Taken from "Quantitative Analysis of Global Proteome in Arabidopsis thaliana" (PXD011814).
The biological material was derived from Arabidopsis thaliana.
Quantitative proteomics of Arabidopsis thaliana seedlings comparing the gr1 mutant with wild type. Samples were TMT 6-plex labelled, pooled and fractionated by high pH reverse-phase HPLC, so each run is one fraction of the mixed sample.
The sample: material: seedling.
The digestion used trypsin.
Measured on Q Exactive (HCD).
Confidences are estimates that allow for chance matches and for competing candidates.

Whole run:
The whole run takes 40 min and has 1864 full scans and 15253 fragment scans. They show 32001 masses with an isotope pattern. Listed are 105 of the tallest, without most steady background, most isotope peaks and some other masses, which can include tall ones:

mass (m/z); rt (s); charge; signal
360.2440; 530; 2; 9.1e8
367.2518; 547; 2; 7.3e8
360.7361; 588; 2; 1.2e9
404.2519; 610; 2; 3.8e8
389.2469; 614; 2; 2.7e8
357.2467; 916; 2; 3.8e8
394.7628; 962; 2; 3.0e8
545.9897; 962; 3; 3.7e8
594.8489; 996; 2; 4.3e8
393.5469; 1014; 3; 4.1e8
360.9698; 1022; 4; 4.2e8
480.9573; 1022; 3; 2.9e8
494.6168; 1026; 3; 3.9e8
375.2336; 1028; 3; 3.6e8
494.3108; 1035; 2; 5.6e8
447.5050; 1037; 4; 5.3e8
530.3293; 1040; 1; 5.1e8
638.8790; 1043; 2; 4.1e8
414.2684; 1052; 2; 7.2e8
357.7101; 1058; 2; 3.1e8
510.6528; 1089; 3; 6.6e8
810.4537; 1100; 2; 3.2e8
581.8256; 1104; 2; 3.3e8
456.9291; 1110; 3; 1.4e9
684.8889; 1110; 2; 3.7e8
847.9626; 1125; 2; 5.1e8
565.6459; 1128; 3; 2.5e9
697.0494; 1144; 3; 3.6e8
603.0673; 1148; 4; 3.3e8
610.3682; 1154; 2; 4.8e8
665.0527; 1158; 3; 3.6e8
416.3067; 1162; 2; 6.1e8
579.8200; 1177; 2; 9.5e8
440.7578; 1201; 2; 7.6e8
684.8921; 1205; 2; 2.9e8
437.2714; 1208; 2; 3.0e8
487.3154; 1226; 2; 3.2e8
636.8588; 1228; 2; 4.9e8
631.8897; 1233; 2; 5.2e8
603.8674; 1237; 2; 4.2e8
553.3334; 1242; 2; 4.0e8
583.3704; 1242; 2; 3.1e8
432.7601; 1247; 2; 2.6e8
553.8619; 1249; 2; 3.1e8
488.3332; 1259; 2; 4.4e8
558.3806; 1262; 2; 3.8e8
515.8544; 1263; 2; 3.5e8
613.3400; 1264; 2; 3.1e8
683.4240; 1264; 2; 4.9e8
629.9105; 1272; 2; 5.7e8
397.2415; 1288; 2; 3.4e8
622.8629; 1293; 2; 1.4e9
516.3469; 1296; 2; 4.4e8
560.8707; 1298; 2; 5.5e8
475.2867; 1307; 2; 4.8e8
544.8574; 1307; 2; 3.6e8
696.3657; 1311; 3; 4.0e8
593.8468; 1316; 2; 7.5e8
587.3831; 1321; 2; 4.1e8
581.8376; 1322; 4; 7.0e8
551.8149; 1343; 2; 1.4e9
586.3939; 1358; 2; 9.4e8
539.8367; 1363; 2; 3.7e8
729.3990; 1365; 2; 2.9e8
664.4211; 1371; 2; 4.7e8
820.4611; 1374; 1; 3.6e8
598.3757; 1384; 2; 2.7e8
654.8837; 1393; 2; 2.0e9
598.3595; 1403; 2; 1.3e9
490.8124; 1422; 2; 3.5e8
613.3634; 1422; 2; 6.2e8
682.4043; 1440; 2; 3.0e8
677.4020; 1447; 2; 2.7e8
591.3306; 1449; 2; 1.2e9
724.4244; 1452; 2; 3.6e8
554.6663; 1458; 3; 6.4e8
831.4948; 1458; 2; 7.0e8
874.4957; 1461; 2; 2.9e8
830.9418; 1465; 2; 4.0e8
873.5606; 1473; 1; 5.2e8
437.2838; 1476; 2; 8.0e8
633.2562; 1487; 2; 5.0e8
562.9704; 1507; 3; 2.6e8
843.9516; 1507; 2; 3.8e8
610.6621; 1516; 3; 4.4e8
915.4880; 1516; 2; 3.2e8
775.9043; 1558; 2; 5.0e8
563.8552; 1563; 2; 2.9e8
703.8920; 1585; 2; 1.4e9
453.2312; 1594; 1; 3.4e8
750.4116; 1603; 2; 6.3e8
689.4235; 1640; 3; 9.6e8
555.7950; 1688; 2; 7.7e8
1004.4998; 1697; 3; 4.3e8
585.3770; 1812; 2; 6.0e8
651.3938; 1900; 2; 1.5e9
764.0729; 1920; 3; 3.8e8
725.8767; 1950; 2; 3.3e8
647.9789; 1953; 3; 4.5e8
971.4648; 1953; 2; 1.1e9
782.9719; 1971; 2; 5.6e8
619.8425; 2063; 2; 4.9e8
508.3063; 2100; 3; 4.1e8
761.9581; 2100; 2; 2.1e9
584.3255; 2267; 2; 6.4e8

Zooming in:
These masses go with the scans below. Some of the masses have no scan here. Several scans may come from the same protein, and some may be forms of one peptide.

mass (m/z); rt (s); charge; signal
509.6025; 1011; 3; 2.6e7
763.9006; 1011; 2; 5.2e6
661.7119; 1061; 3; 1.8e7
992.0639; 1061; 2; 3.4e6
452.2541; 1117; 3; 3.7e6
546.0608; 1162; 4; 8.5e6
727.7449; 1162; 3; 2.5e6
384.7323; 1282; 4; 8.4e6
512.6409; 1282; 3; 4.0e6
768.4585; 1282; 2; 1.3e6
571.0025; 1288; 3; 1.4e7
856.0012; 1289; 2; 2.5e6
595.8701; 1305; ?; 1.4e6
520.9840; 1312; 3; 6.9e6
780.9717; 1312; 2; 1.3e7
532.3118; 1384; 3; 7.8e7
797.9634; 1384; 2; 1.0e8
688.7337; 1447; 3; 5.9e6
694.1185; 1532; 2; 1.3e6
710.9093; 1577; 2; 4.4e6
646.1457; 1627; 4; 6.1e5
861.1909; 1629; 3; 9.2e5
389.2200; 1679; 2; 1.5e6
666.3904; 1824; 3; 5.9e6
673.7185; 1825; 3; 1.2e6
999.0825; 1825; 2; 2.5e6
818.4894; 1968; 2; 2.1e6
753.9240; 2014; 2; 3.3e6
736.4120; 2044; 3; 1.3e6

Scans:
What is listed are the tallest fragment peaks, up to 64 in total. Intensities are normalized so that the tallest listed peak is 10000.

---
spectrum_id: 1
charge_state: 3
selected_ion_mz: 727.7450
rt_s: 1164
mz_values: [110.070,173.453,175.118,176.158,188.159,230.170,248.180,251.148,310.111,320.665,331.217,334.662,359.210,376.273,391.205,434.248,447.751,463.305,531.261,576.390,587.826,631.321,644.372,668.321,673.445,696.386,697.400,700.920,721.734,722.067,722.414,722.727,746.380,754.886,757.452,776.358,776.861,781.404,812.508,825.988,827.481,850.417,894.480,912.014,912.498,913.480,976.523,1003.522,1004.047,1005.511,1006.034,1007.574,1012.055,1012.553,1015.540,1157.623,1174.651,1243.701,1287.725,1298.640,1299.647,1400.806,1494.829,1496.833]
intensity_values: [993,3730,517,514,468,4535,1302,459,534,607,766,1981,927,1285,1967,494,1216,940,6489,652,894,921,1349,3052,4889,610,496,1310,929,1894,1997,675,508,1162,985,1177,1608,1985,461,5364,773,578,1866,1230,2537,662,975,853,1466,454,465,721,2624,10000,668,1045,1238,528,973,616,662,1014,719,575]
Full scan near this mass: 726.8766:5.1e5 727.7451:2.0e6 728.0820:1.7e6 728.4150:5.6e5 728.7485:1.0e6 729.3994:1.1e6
Sequences that fit: {"(tmt)-EGDHIIIGQC(cam)RPLSK(tmt)": 0.65, "(tmt)-EGDHLIIGQC(cam)RPLSK(tmt)": 0.35}
Protein: Small ribosomal subunit protein uS17z (RPS11A, P16181)
Peak identities (top candidate): 376.273 [y1], 463.305 [y2], 576.390 [y3], 673.445 [y4], 1174.651 [y8], 587.826 [y8^2], 1287.725 [y9], 644.372 [y9^2], 1400.806 [y10], 700.920 [y10^2], 757.452 [y11^2], 825.988 [y12^2], 912.014 [y14^2], 359.210 [b1], 531.261 [b3], 668.321 [b4], 334.662 [b4^2], 781.404 [b5], 391.205 [b5^2], 894.480 [b6], 447.751 [b6^2], 1007.574 [b7], 754.886 [b11^2], 812.508 [y5-NH3], 1157.623 [y8-NH3], 746.380 [b11-NH3^2], 331.217 [a1], 721.734 [p-H2O^3], 722.067 [p-NH3^3], 251.148 [HI internal], 110.070 [immonium H], 230.170 [whole tag]

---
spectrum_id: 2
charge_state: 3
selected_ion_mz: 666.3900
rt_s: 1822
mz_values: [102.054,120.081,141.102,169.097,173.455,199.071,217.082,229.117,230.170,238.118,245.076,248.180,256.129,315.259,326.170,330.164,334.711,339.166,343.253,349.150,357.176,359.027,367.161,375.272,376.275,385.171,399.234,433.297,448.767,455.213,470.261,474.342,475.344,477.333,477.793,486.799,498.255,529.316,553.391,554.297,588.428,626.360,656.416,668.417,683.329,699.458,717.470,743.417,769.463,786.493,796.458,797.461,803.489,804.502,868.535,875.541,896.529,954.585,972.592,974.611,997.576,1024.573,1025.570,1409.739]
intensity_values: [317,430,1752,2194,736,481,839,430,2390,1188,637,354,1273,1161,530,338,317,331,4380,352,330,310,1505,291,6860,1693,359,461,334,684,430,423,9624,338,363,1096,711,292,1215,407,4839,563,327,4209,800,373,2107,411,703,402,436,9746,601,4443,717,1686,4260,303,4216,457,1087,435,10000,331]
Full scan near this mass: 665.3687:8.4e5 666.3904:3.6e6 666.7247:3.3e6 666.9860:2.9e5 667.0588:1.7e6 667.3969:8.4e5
Sequences that fit: {"(tmt)-IPLDEVEPASEIVK(tmt)": 0.99}
Protein: Glutamate synthase 1 [NADH], chloroplastic (GLT1, Q9LV03)
Peak identities: 376.275 [y1], 475.344 [y2], 588.428 [y3], 717.470 [y4], 804.502 [y5], 875.541 [y6], 972.592 [y7], 486.799 [y7^2], 343.253 [b1], 553.391 [b3], 668.417 [b4], 797.461 [b5], 896.529 [b6], 1025.570 [b7], 1409.739 [b11], 699.458 [y4-H2O], 786.493 [y5-H2O], 954.585 [y7-H2O], 477.793 [y7-H2O^2], 315.259 [a1], 769.463 [a5], 868.535 [a6], 997.576 [a7], 141.102 [PA-CO internal], 169.097 [PA internal], 199.071 [SE-H2O internal], 217.082 [SE internal], 229.117 [LD internal], 238.118 [PAS-H2O internal], 245.076 [DE internal], 256.129 [PAS internal], 326.170 [PLD internal], 330.164 [SEI internal], 385.171 [EPAS internal], 455.213 [PLDE internal], 498.255 [PASEI internal], 683.329 [PLDEVE internal], 102.054 [immonium E], 230.170 [whole tag]

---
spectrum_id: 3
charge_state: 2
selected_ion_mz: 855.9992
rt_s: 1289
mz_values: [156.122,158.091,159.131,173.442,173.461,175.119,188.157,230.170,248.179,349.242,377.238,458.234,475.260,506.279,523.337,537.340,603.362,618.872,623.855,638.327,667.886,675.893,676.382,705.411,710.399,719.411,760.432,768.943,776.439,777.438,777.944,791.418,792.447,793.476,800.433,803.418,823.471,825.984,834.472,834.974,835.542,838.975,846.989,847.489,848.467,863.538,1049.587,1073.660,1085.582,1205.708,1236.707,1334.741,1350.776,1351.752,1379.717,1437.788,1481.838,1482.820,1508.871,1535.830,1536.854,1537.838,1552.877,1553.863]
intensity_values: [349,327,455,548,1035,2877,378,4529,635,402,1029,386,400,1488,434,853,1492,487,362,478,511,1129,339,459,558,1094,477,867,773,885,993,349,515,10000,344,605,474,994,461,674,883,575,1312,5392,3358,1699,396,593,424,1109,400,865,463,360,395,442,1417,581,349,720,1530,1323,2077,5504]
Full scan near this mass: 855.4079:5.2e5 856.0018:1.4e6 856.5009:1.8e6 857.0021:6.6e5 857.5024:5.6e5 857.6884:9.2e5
Sequences that fit: {"(tmt)-FEK(tmt)PIYNSVR": 0.99}
Protein: Methionine aminopeptidase 2B (MAP2B, Q56Y85)
Peak identities: 175.119 [y1], 475.260 [y4], 638.327 [y5], 848.467 [y7], 1205.708 [y8], 603.362 [y8^2], 1334.741 [y9], 667.886 [y9^2], 377.238 [b1], 506.279 [b2], 863.538 [b3], 1073.660 [b5], 537.340 [b5^2], 618.872 [b6^2], 1350.776 [b7], 675.893 [b7^2], 719.411 [b8^2], 768.943 [b9^2], 158.091 [y1-NH3], 458.234 [y4-NH3], 710.399 [b8-H2O^2], 760.432 [b9-NH3^2], 349.242 [a1], 835.542 [a3], 846.989 [p-H2O^2], 847.489 [p-NH3^2], 230.170 [whole tag]

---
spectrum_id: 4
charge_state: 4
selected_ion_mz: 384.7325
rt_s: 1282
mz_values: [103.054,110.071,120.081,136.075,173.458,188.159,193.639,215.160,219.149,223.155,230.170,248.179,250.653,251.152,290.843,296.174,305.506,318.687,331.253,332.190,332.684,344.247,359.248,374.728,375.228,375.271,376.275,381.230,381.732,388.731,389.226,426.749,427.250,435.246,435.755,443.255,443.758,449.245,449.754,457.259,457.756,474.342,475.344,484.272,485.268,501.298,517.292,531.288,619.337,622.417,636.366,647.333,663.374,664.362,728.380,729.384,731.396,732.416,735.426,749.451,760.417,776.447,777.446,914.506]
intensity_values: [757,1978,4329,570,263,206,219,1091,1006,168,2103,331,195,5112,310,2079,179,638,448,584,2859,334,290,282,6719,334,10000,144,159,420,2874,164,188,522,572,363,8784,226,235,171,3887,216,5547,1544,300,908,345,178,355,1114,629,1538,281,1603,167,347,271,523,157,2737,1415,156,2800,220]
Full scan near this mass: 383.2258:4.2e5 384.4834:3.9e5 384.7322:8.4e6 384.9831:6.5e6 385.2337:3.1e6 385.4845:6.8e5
Sequences that fit: {"(tmt)-RDYLHFVK(tmt)": 0.99}
Protein: Small ribosomal subunit protein uS17z (RPS11A, P16181) (or a close relative)
Peak identities: 376.275 [y1], 475.344 [y2], 622.417 [y3], 193.639 [b1^2], 501.298 [b2], 251.152 [b2^2], 664.362 [b3], 332.684 [b3^2], 777.446 [b4], 389.226 [b4^2], 914.506 [b5], 457.756 [b5^2], 305.506 [b5^3], 531.288 [b6^2], 359.248 [y1-NH3], 484.272 [b2-NH3], 647.333 [b3-NH3], 760.417 [b4-NH3], 449.245 [b5-NH3^2], 636.366 [a3], 749.451 [a4], 110.071 [immonium H], 120.081 [immonium F], 136.075 [immonium Y], 230.170 [whole tag]

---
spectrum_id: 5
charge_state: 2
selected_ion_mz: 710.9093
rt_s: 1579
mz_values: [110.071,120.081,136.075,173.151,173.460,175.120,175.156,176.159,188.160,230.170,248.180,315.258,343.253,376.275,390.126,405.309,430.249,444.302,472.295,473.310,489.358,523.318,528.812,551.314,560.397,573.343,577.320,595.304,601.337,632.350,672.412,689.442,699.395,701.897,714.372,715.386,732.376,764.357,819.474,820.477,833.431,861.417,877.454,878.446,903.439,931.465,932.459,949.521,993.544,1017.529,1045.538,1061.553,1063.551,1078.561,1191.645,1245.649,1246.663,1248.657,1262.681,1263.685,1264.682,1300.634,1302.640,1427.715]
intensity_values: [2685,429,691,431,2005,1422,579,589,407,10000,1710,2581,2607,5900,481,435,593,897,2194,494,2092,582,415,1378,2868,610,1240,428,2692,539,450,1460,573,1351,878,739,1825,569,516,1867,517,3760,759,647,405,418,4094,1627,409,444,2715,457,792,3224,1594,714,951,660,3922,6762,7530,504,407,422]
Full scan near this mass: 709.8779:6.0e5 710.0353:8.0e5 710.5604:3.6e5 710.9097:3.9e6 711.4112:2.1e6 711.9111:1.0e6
Sequences that fit: {"(tmt)-IEEMEAIK(tmt)": 0.99}
Protein: Glutamate synthase 1 [NADH], chloroplastic (GLT1, Q9LV03)
Peak identities: 376.275 [y1], 489.358 [y2], 560.397 [y3], 689.442 [y4], 820.477 [y5], 949.521 [y6], 1078.561 [y7], 343.253 [b1], 472.295 [b2], 601.337 [b3], 732.376 [b4], 861.417 [b5], 932.459 [b6], 1045.538 [b7], 672.412 [y4-NH3], 714.372 [b4-H2O], 315.258 [a1], 444.302 [a2], 573.343 [a3], 701.897 [p-H2O^2], 230.170 [whole tag]

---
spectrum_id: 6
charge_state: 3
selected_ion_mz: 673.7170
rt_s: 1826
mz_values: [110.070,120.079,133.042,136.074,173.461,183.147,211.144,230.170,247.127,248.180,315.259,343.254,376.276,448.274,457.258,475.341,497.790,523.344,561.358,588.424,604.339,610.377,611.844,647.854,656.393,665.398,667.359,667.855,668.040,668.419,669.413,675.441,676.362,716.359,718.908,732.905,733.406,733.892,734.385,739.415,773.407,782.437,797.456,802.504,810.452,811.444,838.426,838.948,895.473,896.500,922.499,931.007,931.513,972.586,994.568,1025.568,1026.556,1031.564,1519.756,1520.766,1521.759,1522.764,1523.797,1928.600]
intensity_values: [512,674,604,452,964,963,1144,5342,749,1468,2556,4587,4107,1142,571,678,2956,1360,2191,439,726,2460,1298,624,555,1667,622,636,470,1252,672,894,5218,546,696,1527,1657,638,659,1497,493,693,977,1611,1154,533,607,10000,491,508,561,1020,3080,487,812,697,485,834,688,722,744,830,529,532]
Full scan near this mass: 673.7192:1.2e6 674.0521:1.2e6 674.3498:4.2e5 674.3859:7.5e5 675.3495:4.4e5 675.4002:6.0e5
Against scan 2, this peptide measures about 21.98 Da heavier. The peaks in common include that scan's b1, b4, b5, b7, y1, y2 and y3. Shifted by that mass, divided by the ion's charge: scan 2's y7 to 994.568, y7^2 to 497.790.
Sequences that fit: {"(tmt)-IPLDEVEPASEIVK(tmt) + a sodium ion in place of a proton (+21.982 Da) (site open)": 0.90}
Protein: Glutamate synthase 1 [NADH], chloroplastic (GLT1, Q9LV03)
Peak identities: 376.276 [y1], 475.341 [y2], 588.424 [y3], 994.568 [y7], 497.790 [y7^2], 611.844 [y9^2], 676.362 [y10^2], 733.892 [y11^2], 838.948 [y13^2], 343.254 [b1], 668.419 [b4], 797.456 [b5], 1025.568 [b7], 667.359 [y10-H2O^2], 667.855 [y10-NH3^2], 315.259 [a1], 668.040 [p-NH3^3], 183.147 [PL-CO internal], 211.144 [PL internal], 230.170 [whole tag]

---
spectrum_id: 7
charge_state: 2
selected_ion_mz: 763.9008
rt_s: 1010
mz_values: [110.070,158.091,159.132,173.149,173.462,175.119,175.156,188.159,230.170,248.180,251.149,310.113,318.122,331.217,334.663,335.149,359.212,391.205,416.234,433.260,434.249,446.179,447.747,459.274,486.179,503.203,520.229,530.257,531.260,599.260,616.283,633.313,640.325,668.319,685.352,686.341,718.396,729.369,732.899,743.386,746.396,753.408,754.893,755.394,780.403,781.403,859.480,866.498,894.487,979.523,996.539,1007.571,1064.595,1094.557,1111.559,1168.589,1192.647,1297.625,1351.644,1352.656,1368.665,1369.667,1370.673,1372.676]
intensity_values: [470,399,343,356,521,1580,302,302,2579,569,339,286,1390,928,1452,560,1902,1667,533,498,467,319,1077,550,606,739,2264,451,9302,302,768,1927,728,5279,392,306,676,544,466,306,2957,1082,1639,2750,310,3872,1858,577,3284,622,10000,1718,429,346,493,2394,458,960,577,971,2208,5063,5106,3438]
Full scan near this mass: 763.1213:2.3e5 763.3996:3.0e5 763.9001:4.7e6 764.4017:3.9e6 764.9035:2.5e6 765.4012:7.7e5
Sequences that fit: {"(tmt)-EGDHIIIGQC(cam)R": 0.50, "(tmt)-EGDHLIIGQC(cam)R": 0.50}
Protein: Small ribosomal subunit protein uS17z (RPS11A, P16181)
Peak identities (top candidate): 175.119 [y1], 335.149 [y2], 520.229 [y4], 633.313 [y5], 746.396 [y6], 859.480 [y7], 996.539 [y8], 1111.559 [y9], 1168.589 [y10], 359.212 [b1], 416.234 [b2], 531.260 [b3], 668.319 [b4], 781.403 [b5], 391.205 [b5^2], 894.487 [b6], 447.747 [b6^2], 1007.571 [b7], 1064.595 [b8], 1192.647 [b9], 158.091 [y1-NH3], 318.122 [y2-NH3], 446.179 [y3-NH3], 503.203 [y4-NH3], 616.283 [y5-NH3], 729.369 [y6-NH3], 331.217 [a1], 640.325 [a4], 753.408 [a5], 754.893 [p-H2O^2], 755.394 [p-NH3^2], 251.149 [HI internal], 310.113 [GDH internal], 110.070 [immonium H], 230.170 [whole tag]

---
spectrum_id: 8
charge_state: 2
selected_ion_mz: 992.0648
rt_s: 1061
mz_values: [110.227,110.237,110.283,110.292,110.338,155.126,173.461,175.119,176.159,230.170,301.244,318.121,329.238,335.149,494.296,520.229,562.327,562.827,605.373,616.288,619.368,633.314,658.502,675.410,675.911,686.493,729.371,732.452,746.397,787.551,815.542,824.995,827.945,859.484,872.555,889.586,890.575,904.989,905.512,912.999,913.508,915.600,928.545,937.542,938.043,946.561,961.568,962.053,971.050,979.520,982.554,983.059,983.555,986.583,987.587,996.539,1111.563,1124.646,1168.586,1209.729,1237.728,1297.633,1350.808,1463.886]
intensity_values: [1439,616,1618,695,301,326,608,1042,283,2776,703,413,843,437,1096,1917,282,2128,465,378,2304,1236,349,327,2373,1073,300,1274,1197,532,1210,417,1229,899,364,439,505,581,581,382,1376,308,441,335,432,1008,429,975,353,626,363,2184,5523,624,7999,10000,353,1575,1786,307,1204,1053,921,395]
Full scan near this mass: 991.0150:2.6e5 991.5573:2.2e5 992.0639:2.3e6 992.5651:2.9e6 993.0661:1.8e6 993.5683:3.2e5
Sequences that fit: {"(tmt)-VK(tmt)EGDHIIIGQC(cam)R": 0.50, "(tmt)-VK(tmt)EGDHLIIGQC(cam)R": 0.50}
Protein: Small ribosomal subunit protein uS17z (RPS11A, P16181)
Peak identities (top candidate): 175.119 [y1], 335.149 [y2], 520.229 [y4], 633.314 [y5], 746.397 [y6], 859.484 [y7], 996.539 [y8], 1111.563 [y9], 1168.586 [y10], 1297.633 [y11], 827.945 [y12^2], 329.238 [b1], 686.493 [b2], 815.542 [b3], 872.555 [b4], 987.587 [b5], 1124.646 [b6], 562.827 [b6^2], 1237.728 [b7], 619.368 [b7^2], 1350.808 [b8], 675.911 [b8^2], 1463.886 [b9], 732.452 [b9^2], 824.995 [b11^2], 318.121 [y2-NH3], 616.288 [y5-NH3], 729.371 [y6-NH3], 979.520 [y8-NH3], 301.244 [a1], 658.502 [a2], 1209.729 [a7], 983.059 [p-H2O^2], 983.555 [p-NH3^2], 230.170 [whole tag]

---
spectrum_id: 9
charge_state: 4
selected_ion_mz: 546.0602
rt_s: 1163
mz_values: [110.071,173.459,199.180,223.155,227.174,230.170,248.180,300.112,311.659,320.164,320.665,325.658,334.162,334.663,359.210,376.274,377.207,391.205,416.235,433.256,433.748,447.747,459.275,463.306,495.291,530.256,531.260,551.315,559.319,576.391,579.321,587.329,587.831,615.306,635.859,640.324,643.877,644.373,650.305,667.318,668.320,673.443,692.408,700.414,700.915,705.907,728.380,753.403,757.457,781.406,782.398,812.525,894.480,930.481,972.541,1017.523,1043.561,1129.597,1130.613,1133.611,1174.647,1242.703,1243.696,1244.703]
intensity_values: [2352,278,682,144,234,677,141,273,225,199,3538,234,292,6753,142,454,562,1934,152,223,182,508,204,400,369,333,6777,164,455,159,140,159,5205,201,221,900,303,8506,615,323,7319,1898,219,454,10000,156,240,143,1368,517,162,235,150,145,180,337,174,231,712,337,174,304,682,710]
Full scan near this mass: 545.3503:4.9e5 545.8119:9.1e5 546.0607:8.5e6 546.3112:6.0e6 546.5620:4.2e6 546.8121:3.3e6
Sequences that fit: {"(tmt)-EGDHIIIGQC(cam)RPLSK(tmt)": 0.65, "(tmt)-EGDHLIIGQC(cam)RPLSK(tmt)": 0.35}
Protein: Small ribosomal subunit protein uS17z (RPS11A, P16181)
Peak identities (top candidate): 376.274 [y1], 463.306 [y2], 576.391 [y3], 673.443 [y4], 495.291 [y6^2], 559.319 [y7^2], 1174.647 [y8], 587.831 [y8^2], 644.373 [y9^2], 700.915 [y10^2], 757.457 [y11^2], 359.210 [b1], 416.235 [b2], 531.260 [b3], 668.320 [b4], 334.663 [b4^2], 781.406 [b5], 391.205 [b5^2], 894.480 [b6], 447.747 [b6^2], 223.155 [y2-H2O^2], 812.525 [y5-NH3], 972.541 [y6-NH3], 579.321 [y8-NH3^2], 635.859 [y9-NH3^2], 692.408 [y10-NH3^2], 650.305 [b4-H2O], 325.658 [b4-H2O^2], 640.324 [a4], 753.403 [a5], 199.180 [II-CO internal], 227.174 [II internal], 110.071 [immonium H], 230.170 [whole tag]

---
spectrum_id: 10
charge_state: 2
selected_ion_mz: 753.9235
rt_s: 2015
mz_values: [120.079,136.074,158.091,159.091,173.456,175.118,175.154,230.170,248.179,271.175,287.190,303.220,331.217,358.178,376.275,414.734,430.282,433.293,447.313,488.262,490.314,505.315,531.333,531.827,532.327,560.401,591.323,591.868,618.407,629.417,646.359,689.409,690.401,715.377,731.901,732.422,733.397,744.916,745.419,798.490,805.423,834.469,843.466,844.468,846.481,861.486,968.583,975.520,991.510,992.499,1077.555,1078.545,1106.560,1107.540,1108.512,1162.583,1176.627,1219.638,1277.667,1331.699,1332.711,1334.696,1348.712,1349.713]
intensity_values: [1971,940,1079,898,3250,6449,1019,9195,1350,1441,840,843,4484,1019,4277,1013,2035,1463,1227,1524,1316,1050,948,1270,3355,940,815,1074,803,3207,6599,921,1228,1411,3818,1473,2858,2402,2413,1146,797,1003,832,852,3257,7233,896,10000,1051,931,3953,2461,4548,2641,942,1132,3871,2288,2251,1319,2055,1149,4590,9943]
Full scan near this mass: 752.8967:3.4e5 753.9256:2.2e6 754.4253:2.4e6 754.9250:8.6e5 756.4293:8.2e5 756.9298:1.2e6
Sequences that fit: {"(tmt)-TVTDSLEMLIR": 0.99}
Protein: Glutamate synthase 1 [NADH], chloroplastic (GLT1, Q9LV03)
Peak identities: 175.118 [y1], 532.327 [y4], 861.486 [y7], 1077.555 [y9], 1176.627 [y10], 331.217 [b1], 430.282 [b2], 531.333 [b3], 646.359 [b4], 733.397 [b5], 846.481 [b6], 975.520 [b7], 1106.560 [b8], 1219.638 [b9], 1332.711 [b10], 158.091 [y1-NH3], 271.175 [y2-NH3], 843.466 [y7-H2O], 844.468 [y7-NH3], 715.377 [b5-H2O], 303.220 [a1], 744.916 [p-H2O^2], 745.419 [p-NH3^2], 230.170 [whole tag]

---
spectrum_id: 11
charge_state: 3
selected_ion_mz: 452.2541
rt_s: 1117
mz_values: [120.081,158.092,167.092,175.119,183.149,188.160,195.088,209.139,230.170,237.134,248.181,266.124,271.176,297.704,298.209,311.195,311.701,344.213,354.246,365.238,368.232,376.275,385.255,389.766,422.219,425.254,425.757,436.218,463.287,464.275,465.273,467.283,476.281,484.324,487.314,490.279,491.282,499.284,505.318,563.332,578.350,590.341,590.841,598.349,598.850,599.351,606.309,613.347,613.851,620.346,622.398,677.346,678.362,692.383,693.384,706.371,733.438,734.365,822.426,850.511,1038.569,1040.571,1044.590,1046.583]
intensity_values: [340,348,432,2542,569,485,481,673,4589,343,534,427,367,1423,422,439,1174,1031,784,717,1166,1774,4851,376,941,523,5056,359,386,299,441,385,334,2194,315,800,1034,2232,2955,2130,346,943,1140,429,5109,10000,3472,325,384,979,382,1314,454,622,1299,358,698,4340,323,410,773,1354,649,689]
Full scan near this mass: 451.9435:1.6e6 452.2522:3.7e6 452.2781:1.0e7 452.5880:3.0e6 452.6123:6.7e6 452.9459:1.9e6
Sequences that fit: {"(tmt)-NFDAGHVPLR": 0.99}
Protein: Methionine aminopeptidase 2B (MAP2B, Q56Y85)
Peak identities: 175.119 [y1], 385.255 [y3], 484.324 [y4], 311.195 [y5^2], 344.213 [b1], 491.282 [b2], 606.309 [b3], 677.346 [b4], 734.365 [b5], 436.218 [b6^2], 158.092 [y1-NH3], 271.176 [y2-NH3], 368.232 [y3-NH3], 463.287 [a2], 706.371 [a5], 266.124 [AGH internal], 120.081 [immonium F], 230.170 [whole tag]

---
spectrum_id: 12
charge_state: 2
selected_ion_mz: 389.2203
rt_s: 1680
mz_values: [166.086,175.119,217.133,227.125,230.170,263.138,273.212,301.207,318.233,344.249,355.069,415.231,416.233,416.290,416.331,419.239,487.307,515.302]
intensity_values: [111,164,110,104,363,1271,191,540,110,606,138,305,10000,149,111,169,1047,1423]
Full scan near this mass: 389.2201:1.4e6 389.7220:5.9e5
Sequences that fit: not identified

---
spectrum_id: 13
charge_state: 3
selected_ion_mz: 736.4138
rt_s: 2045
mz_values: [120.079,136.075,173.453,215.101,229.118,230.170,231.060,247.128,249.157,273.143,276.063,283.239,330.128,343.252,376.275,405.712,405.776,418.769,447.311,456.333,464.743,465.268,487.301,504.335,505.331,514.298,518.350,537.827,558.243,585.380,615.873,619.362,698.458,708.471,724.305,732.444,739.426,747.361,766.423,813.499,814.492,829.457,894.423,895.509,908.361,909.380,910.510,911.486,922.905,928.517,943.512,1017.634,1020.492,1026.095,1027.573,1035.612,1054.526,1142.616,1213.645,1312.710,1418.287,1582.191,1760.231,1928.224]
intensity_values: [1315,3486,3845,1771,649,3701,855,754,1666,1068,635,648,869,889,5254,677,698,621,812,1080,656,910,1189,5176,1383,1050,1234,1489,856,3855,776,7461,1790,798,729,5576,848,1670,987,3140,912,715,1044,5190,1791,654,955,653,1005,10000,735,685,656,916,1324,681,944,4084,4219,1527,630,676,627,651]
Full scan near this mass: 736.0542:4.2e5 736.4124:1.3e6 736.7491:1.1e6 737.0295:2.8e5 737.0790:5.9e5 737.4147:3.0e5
Sequences that fit: {"(tmt)-LLELDDVDAVYIDQK(tmt)": 0.99}
Protein: Probable transcriptional regulatory protein At2g25830 (At2g25830, O82314)
Peak identities: 376.275 [y1], 504.335 [y2], 619.362 [y3], 732.444 [y4], 895.509 [y5], 343.252 [b1], 456.333 [b2], 585.380 [b3], 698.458 [b4], 813.499 [b5], 928.517 [b6], 1027.573 [b7], 1142.616 [b8], 1213.645 [b9], 1312.710 [b10], 487.301 [y2-NH3], 910.510 [b6-H2O], 215.101 [DV internal], 229.118 [LD internal], 231.060 [DD internal], 330.128 [DDV internal], 136.075 [immonium Y], 230.170 [whole tag]

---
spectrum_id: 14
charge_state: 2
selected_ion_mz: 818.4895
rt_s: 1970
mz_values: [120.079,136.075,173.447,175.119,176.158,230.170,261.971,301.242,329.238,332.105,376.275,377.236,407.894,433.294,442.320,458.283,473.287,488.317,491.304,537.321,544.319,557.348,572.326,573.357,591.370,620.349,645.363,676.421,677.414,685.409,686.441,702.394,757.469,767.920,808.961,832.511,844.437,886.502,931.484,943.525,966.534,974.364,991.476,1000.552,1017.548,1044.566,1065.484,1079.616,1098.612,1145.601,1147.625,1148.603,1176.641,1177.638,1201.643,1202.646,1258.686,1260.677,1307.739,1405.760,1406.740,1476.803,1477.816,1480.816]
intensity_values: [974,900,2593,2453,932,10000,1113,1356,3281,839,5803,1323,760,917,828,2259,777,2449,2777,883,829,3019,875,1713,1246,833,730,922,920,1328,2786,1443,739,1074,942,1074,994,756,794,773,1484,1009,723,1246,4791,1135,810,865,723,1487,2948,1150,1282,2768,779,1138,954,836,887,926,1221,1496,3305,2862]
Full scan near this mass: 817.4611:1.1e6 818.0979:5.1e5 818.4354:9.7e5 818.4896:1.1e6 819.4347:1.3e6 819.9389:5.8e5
Sequences that fit: {"(tmt)-VLDISENFIK(tmt)": 0.99}
Protein: LRR repeats and ubiquitin-like domain-containing protein At2g30105 (At2g30105, P0C895)
Peak identities: 376.275 [y1], 966.534 [y6], 1079.616 [y7], 1307.739 [y9], 329.238 [b1], 442.320 [b2], 557.348 [b3], 757.469 [b5], 886.502 [b6], 1000.552 [b7], 1147.625 [b8], 1176.641 [y8-H2O], 1177.638 [y8-NH3], 645.363 [y9-H2O^2], 301.242 [a1], 120.079 [immonium F], 230.170 [whole tag]

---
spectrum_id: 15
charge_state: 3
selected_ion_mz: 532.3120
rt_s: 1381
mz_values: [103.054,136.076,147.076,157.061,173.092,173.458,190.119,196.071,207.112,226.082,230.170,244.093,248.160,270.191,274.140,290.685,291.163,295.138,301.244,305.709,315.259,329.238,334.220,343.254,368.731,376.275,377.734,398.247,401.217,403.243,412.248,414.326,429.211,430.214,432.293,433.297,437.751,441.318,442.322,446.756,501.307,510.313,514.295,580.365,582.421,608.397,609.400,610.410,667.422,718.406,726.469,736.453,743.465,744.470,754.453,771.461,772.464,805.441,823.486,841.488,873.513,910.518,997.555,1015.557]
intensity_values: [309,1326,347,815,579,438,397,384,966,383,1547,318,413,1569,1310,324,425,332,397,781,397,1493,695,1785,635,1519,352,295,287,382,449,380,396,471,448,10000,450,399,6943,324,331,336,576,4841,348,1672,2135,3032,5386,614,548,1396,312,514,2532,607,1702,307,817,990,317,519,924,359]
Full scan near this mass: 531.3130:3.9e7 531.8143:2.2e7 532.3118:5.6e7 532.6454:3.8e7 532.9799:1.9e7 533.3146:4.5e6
Sequences that fit: {"(tmt)-VIPAGSSSSFGK(tmt)": 0.99}
Protein: Small ribosomal subunit protein uS17z (RPS11A, P16181)
Peak identities: 376.275 [y1], 433.297 [y2], 580.365 [y3], 290.685 [y3^2], 329.238 [b1], 442.322 [b2], 610.410 [b4], 841.488 [b7], 1015.557 [b9], 736.453 [b6-H2O], 823.486 [b7-H2O], 910.518 [b8-H2O], 997.555 [b9-H2O], 301.244 [a1], 414.326 [a2], 230.170 [whole tag]

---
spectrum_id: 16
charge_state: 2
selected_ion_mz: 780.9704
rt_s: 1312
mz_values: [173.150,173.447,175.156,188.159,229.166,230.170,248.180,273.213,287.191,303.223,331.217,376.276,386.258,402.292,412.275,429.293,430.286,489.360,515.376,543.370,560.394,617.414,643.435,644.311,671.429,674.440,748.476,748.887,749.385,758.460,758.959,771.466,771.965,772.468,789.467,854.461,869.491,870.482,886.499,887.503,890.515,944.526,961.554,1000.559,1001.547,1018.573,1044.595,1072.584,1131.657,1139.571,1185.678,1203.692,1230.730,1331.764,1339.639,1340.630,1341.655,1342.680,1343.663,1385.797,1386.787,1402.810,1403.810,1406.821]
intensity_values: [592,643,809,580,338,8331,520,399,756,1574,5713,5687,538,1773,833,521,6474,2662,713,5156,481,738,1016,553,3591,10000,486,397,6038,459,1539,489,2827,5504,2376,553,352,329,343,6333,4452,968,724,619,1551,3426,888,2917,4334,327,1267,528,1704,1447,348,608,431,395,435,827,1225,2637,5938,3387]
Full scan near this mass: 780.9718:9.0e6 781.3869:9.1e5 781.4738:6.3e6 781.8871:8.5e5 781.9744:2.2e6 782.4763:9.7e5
Sequences that fit: {"(tmt)-TVLQTDGQLK(tmt)": 0.99}
Protein: Glutamate synthase 1 [NADH], chloroplastic (GLT1, Q9LV03)
Peak identities: 376.276 [y1], 489.360 [y2], 617.414 [y3], 674.440 [y4], 789.467 [y5], 890.515 [y6], 1018.573 [y7], 1131.657 [y8], 1230.730 [y9], 331.217 [b1], 430.286 [b2], 543.370 [b3], 671.429 [b4], 887.503 [b6], 944.526 [b7], 1072.584 [b8], 1185.678 [b9], 1000.559 [y7-H2O], 1001.547 [y7-NH3], 412.275 [b2-H2O], 869.491 [b6-H2O], 870.482 [b6-NH3], 303.223 [a1], 402.292 [a2], 515.376 [a3], 643.435 [a4], 1044.595 [a8], 771.965 [p-H2O^2], 230.170 [whole tag]

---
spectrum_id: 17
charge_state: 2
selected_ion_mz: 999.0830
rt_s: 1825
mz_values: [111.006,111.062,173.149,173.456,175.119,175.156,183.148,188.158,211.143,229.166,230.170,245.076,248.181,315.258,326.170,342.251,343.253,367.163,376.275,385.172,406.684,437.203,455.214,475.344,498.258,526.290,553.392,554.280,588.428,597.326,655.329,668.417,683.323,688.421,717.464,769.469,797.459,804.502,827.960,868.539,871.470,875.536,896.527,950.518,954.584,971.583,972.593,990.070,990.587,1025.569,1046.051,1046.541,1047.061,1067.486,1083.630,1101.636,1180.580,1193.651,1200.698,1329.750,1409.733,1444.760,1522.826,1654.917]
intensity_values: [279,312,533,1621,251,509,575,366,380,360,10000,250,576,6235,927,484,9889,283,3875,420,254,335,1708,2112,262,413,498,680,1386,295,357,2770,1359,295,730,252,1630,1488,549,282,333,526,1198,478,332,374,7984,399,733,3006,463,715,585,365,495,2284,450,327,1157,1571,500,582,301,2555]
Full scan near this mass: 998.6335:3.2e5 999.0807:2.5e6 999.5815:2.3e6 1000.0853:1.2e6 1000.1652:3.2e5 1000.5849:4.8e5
Same neutral mass as scan 2, at another charge and at about the same time. Recurring here: that scan's b11, y1, y2, y3, y4, y5, y6 and y7.
Sequences that fit: {"(tmt)-IPLDEVEPASEIVK(tmt)": 0.99}
Protein: Glutamate synthase 1 [NADH], chloroplastic (GLT1, Q9LV03)
Peak identities: 376.275 [y1], 475.344 [y2], 588.428 [y3], 717.464 [y4], 804.502 [y5], 875.536 [y6], 972.593 [y7], 1101.636 [y8], 1200.698 [y9], 1329.750 [y10], 1444.760 [y11], 1654.917 [y13], 827.960 [y13^2], 343.253 [b1], 553.392 [b3], 668.417 [b4], 797.459 [b5], 896.527 [b6], 1025.569 [b7], 1193.651 [b9], 1409.733 [b11], 1522.826 [b12], 954.584 [y7-H2O], 1083.630 [y8-H2O], 315.258 [a1], 769.469 [a5], 990.070 [p-H2O^2], 183.148 [PL-CO internal], 211.143 [PL internal], 245.076 [DE internal], 326.170 [PLD internal], 385.172 [EPAS internal], 455.214 [PLDE internal], 498.258 [PASEI internal], 554.280 [PLDEV internal], 597.326 [PASEIV internal], 683.323 [PLDEVE internal], 230.170 [whole tag]

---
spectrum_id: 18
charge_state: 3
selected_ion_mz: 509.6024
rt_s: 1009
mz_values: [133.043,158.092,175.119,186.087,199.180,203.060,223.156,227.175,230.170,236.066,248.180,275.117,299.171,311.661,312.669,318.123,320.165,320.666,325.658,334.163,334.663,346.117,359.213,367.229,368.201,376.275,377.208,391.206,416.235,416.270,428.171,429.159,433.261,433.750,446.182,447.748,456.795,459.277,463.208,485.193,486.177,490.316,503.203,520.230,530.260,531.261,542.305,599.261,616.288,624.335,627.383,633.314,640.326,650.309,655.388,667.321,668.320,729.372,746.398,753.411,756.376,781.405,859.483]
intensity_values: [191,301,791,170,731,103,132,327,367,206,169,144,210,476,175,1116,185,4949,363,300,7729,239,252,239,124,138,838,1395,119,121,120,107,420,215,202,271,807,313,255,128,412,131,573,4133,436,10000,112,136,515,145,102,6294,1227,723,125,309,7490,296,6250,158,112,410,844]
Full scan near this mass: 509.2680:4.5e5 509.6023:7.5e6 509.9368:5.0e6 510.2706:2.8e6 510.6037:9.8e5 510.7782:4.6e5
Sequences that fit: {"(tmt)-EGDHIIIGQC(cam)R": 0.50, "(tmt)-EGDHLIIGQC(cam)R": 0.50}
Protein: Small ribosomal subunit protein uS17z (RPS11A, P16181)
Peak identities (top candidate): 175.119 [y1], 463.208 [y3], 520.230 [y4], 633.314 [y5], 746.398 [y6], 859.483 [y7], 359.213 [b1], 416.235 [b2], 531.261 [b3], 668.320 [b4], 334.663 [b4^2], 781.405 [b5], 391.206 [b5^2], 447.748 [b6^2], 158.092 [y1-NH3], 318.123 [y2-NH3], 446.182 [y3-NH3], 503.203 [y4-NH3], 616.288 [y5-NH3], 729.372 [y6-NH3], 650.309 [b4-H2O], 325.658 [b4-H2O^2], 640.326 [a4], 753.411 [a5], 186.087 [GQ internal], 199.180 [II-CO internal], 227.175 [II internal], 299.171 [IGQ internal], 346.117 [GQC(cam) internal], 133.043 [immonium C(cam)], 230.170 [whole tag]

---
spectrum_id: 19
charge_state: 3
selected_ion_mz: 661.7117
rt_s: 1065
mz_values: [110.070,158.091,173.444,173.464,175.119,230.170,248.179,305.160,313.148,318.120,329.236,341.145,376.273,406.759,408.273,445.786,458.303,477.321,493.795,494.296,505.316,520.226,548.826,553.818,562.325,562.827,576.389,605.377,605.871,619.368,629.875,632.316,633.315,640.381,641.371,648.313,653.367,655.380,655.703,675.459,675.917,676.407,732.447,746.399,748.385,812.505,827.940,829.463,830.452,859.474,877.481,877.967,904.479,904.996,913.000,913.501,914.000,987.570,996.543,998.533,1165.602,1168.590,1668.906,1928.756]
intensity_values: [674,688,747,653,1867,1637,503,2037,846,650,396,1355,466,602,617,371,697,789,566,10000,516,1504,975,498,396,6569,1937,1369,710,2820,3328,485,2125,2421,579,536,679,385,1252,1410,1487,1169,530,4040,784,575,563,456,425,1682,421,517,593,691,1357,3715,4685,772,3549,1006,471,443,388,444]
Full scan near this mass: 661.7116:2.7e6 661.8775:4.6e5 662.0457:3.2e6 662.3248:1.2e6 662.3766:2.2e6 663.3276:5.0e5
Sequences that fit: {"(tmt)-VK(tmt)EGDHIIIGQC(cam)R": 0.50, "(tmt)-VK(tmt)EGDHLIIGQC(cam)R": 0.50}
Protein: Small ribosomal subunit protein uS17z (RPS11A, P16181)
Peak identities (top candidate): 175.119 [y1], 520.226 [y4], 633.315 [y5], 746.399 [y6], 859.474 [y7], 996.543 [y8], 1168.590 [y10], 827.940 [y12^2], 329.236 [b1], 408.273 [b3^2], 987.570 [b5], 494.296 [b5^2], 562.827 [b6^2], 619.368 [b7^2], 675.917 [b8^2], 732.447 [b9^2], 904.996 [b12^2], 158.091 [y1-NH3], 318.120 [y2-NH3], 553.818 [b6-H2O^2], 655.703 [p-H2O^3], 477.321 [HIII internal], 110.070 [immonium H], 230.170 [whole tag]

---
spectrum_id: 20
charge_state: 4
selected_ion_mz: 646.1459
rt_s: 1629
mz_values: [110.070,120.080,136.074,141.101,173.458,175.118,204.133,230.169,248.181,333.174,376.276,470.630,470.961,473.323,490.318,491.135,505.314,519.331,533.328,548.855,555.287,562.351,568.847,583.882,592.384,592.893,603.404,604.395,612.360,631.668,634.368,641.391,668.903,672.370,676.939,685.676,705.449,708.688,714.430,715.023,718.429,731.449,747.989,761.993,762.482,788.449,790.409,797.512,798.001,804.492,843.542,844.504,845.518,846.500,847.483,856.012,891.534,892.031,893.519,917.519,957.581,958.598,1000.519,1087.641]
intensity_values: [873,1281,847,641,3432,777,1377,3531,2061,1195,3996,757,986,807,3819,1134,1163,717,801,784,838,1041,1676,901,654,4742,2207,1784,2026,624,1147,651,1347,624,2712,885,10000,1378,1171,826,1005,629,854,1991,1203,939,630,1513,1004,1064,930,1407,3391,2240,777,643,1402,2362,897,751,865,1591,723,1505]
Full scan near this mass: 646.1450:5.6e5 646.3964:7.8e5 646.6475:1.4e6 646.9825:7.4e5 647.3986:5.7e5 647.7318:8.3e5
Sequences that fit: {"(tmt)-K(tmt)VAIIGSGPAGLAAADQLNK(tmt)": 0.99}
Protein: Glutamate synthase 1 [NADH], chloroplastic (GLT1, Q9LV03)
Peak identities: 376.276 [y1], 490.318 [y2], 603.404 [y3], 846.500 [y5], 917.519 [y6], 592.893 [b8^2], 676.939 [b10^2], 705.449 [b11^2], 761.993 [b12^2], 797.512 [b13^2], 714.430 [y4-NH3], 847.483 [y16-H2O^2], 583.882 [b8-H2O^2], 230.169 [whole tag]

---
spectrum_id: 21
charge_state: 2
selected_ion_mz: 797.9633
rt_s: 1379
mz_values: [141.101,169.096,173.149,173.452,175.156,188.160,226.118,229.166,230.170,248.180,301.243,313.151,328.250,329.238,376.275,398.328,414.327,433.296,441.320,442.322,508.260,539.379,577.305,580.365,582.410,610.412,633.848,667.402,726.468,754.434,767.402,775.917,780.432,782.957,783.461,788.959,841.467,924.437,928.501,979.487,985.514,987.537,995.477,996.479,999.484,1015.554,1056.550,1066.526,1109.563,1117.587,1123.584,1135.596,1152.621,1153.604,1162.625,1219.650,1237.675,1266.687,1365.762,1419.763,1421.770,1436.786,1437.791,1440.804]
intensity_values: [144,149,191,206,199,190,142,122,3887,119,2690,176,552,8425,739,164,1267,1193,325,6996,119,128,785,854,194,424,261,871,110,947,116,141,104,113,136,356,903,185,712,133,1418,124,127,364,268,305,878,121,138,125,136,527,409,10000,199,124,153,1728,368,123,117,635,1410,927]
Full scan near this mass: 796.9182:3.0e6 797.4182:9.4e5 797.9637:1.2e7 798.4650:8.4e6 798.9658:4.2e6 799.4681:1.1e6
The same neutral mass as scan 15, in a different charge state and at about the same time. The peaks in common include that scan's b1, b2, b4, b9, y1, y2 and y3.
Sequences that fit: {"(tmt)-VIPAGSSSSFGK(tmt)": 0.99}
Protein: Small ribosomal subunit protein uS17z (RPS11A, P16181)
Peak identities: 376.275 [y1], 433.296 [y2], 580.365 [y3], 667.402 [y4], 754.434 [y5], 841.467 [y6], 928.501 [y7], 985.514 [y8], 1056.550 [y9], 1153.604 [y10], 577.305 [y10^2], 1266.687 [y11], 633.848 [y11^2], 329.238 [b1], 442.322 [b2], 539.379 [b3], 610.412 [b4], 1015.554 [b9], 1162.625 [b10], 1219.650 [b11], 1135.596 [y10-H2O], 301.243 [a1], 414.327 [a2], 788.959 [p-H2O^2], 141.101 [PA-CO internal], 169.096 [PA internal], 226.118 [PAG internal], 313.151 [PAGS internal], 230.170 [whole tag]

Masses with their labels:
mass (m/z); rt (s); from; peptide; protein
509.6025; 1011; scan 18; (tmt)-EGDHIIIGQC(cam)R (I or L uncertain); RPS11A
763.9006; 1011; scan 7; (tmt)-EGDHIIIGQC(cam)R (I or L uncertain); RPS11A
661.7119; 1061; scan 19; (tmt)-VK(tmt)EGDHIIIGQC(cam)R (I or L uncertain); RPS11A
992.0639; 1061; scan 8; (tmt)-VK(tmt)EGDHIIIGQC(cam)R (I or L uncertain); RPS11A
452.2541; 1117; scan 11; (tmt)-NFDAGHVPLR; MAP2B
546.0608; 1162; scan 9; (tmt)-EGDHIIIGQC(cam)RPLSK(tmt) (I or L uncertain); RPS11A
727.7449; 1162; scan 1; (tmt)-EGDHIIIGQC(cam)RPLSK(tmt) (I or L uncertain); RPS11A
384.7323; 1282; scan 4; (tmt)-RDYLHFVK(tmt); RPS11A (or a close relative)
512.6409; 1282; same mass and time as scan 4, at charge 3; (tmt)-RDYLHFVK(tmt); RPS11A (or a close relative)
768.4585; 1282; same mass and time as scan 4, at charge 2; (tmt)-RDYLHFVK(tmt); RPS11A (or a close relative)
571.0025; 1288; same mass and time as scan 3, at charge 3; (tmt)-FEK(tmt)PIYNSVR; MAP2B
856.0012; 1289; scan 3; (tmt)-FEK(tmt)PIYNSVR; MAP2B
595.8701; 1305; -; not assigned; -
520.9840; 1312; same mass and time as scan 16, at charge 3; (tmt)-TVLQTDGQLK(tmt); GLT1
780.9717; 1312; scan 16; (tmt)-TVLQTDGQLK(tmt); GLT1
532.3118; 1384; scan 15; (tmt)-VIPAGSSSSFGK(tmt); RPS11A
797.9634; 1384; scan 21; (tmt)-VIPAGSSSSFGK(tmt); RPS11A
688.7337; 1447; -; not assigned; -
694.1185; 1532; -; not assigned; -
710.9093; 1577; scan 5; (tmt)-IEEMEAIK(tmt); GLT1
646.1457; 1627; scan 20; (tmt)-K(tmt)VAIIGSGPAGLAAADQLNK(tmt); GLT1
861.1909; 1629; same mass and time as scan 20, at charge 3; (tmt)-K(tmt)VAIIGSGPAGLAAADQLNK(tmt); GLT1
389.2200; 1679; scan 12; not assigned; -
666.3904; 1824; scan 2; (tmt)-IPLDEVEPASEIVK(tmt); GLT1
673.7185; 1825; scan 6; (tmt)-IPLDEVEPASEIVK(tmt) and a sodium ion in place of a proton (+21.982 Da), position not fixed by the fragments; GLT1
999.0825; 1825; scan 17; (tmt)-IPLDEVEPASEIVK(tmt); GLT1
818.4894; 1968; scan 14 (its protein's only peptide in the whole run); (tmt)-VLDISENFIK(tmt); At2g30105 (rests on one peptide)
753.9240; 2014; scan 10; (tmt)-TVTDSLEMLIR; GLT1
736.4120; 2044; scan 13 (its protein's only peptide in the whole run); (tmt)-LLELDDVDAVYIDQK(tmt); At2g25830 (rests on one peptide)

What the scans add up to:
- Scans 1, 4, 7, 8, 9, 15, 18, 19 and 21: 5 peptides of Small ribosomal subunit protein uS17z (RPS11A, P16181). These scans cover residues 89-96, 118-134 and 143-154 of its 160 residues. 1 of the peptides could also come from a close relative.
- Scans 2, 5, 6, 10, 16, 17 and 20: 5 peptides of Glutamate synthase 1 [NADH], chloroplastic (GLT1, Q9LV03). These scans cover residues 133-143, 695-702, 998-1011, 1227-1236 and 1847-1866 of its 2208 residues.
- Scans 3 and 11: 2 peptides of Methionine aminopeptidase 2B (MAP2B, Q56Y85). These scans cover residues 122-131 and 347-356 of its 439 residues.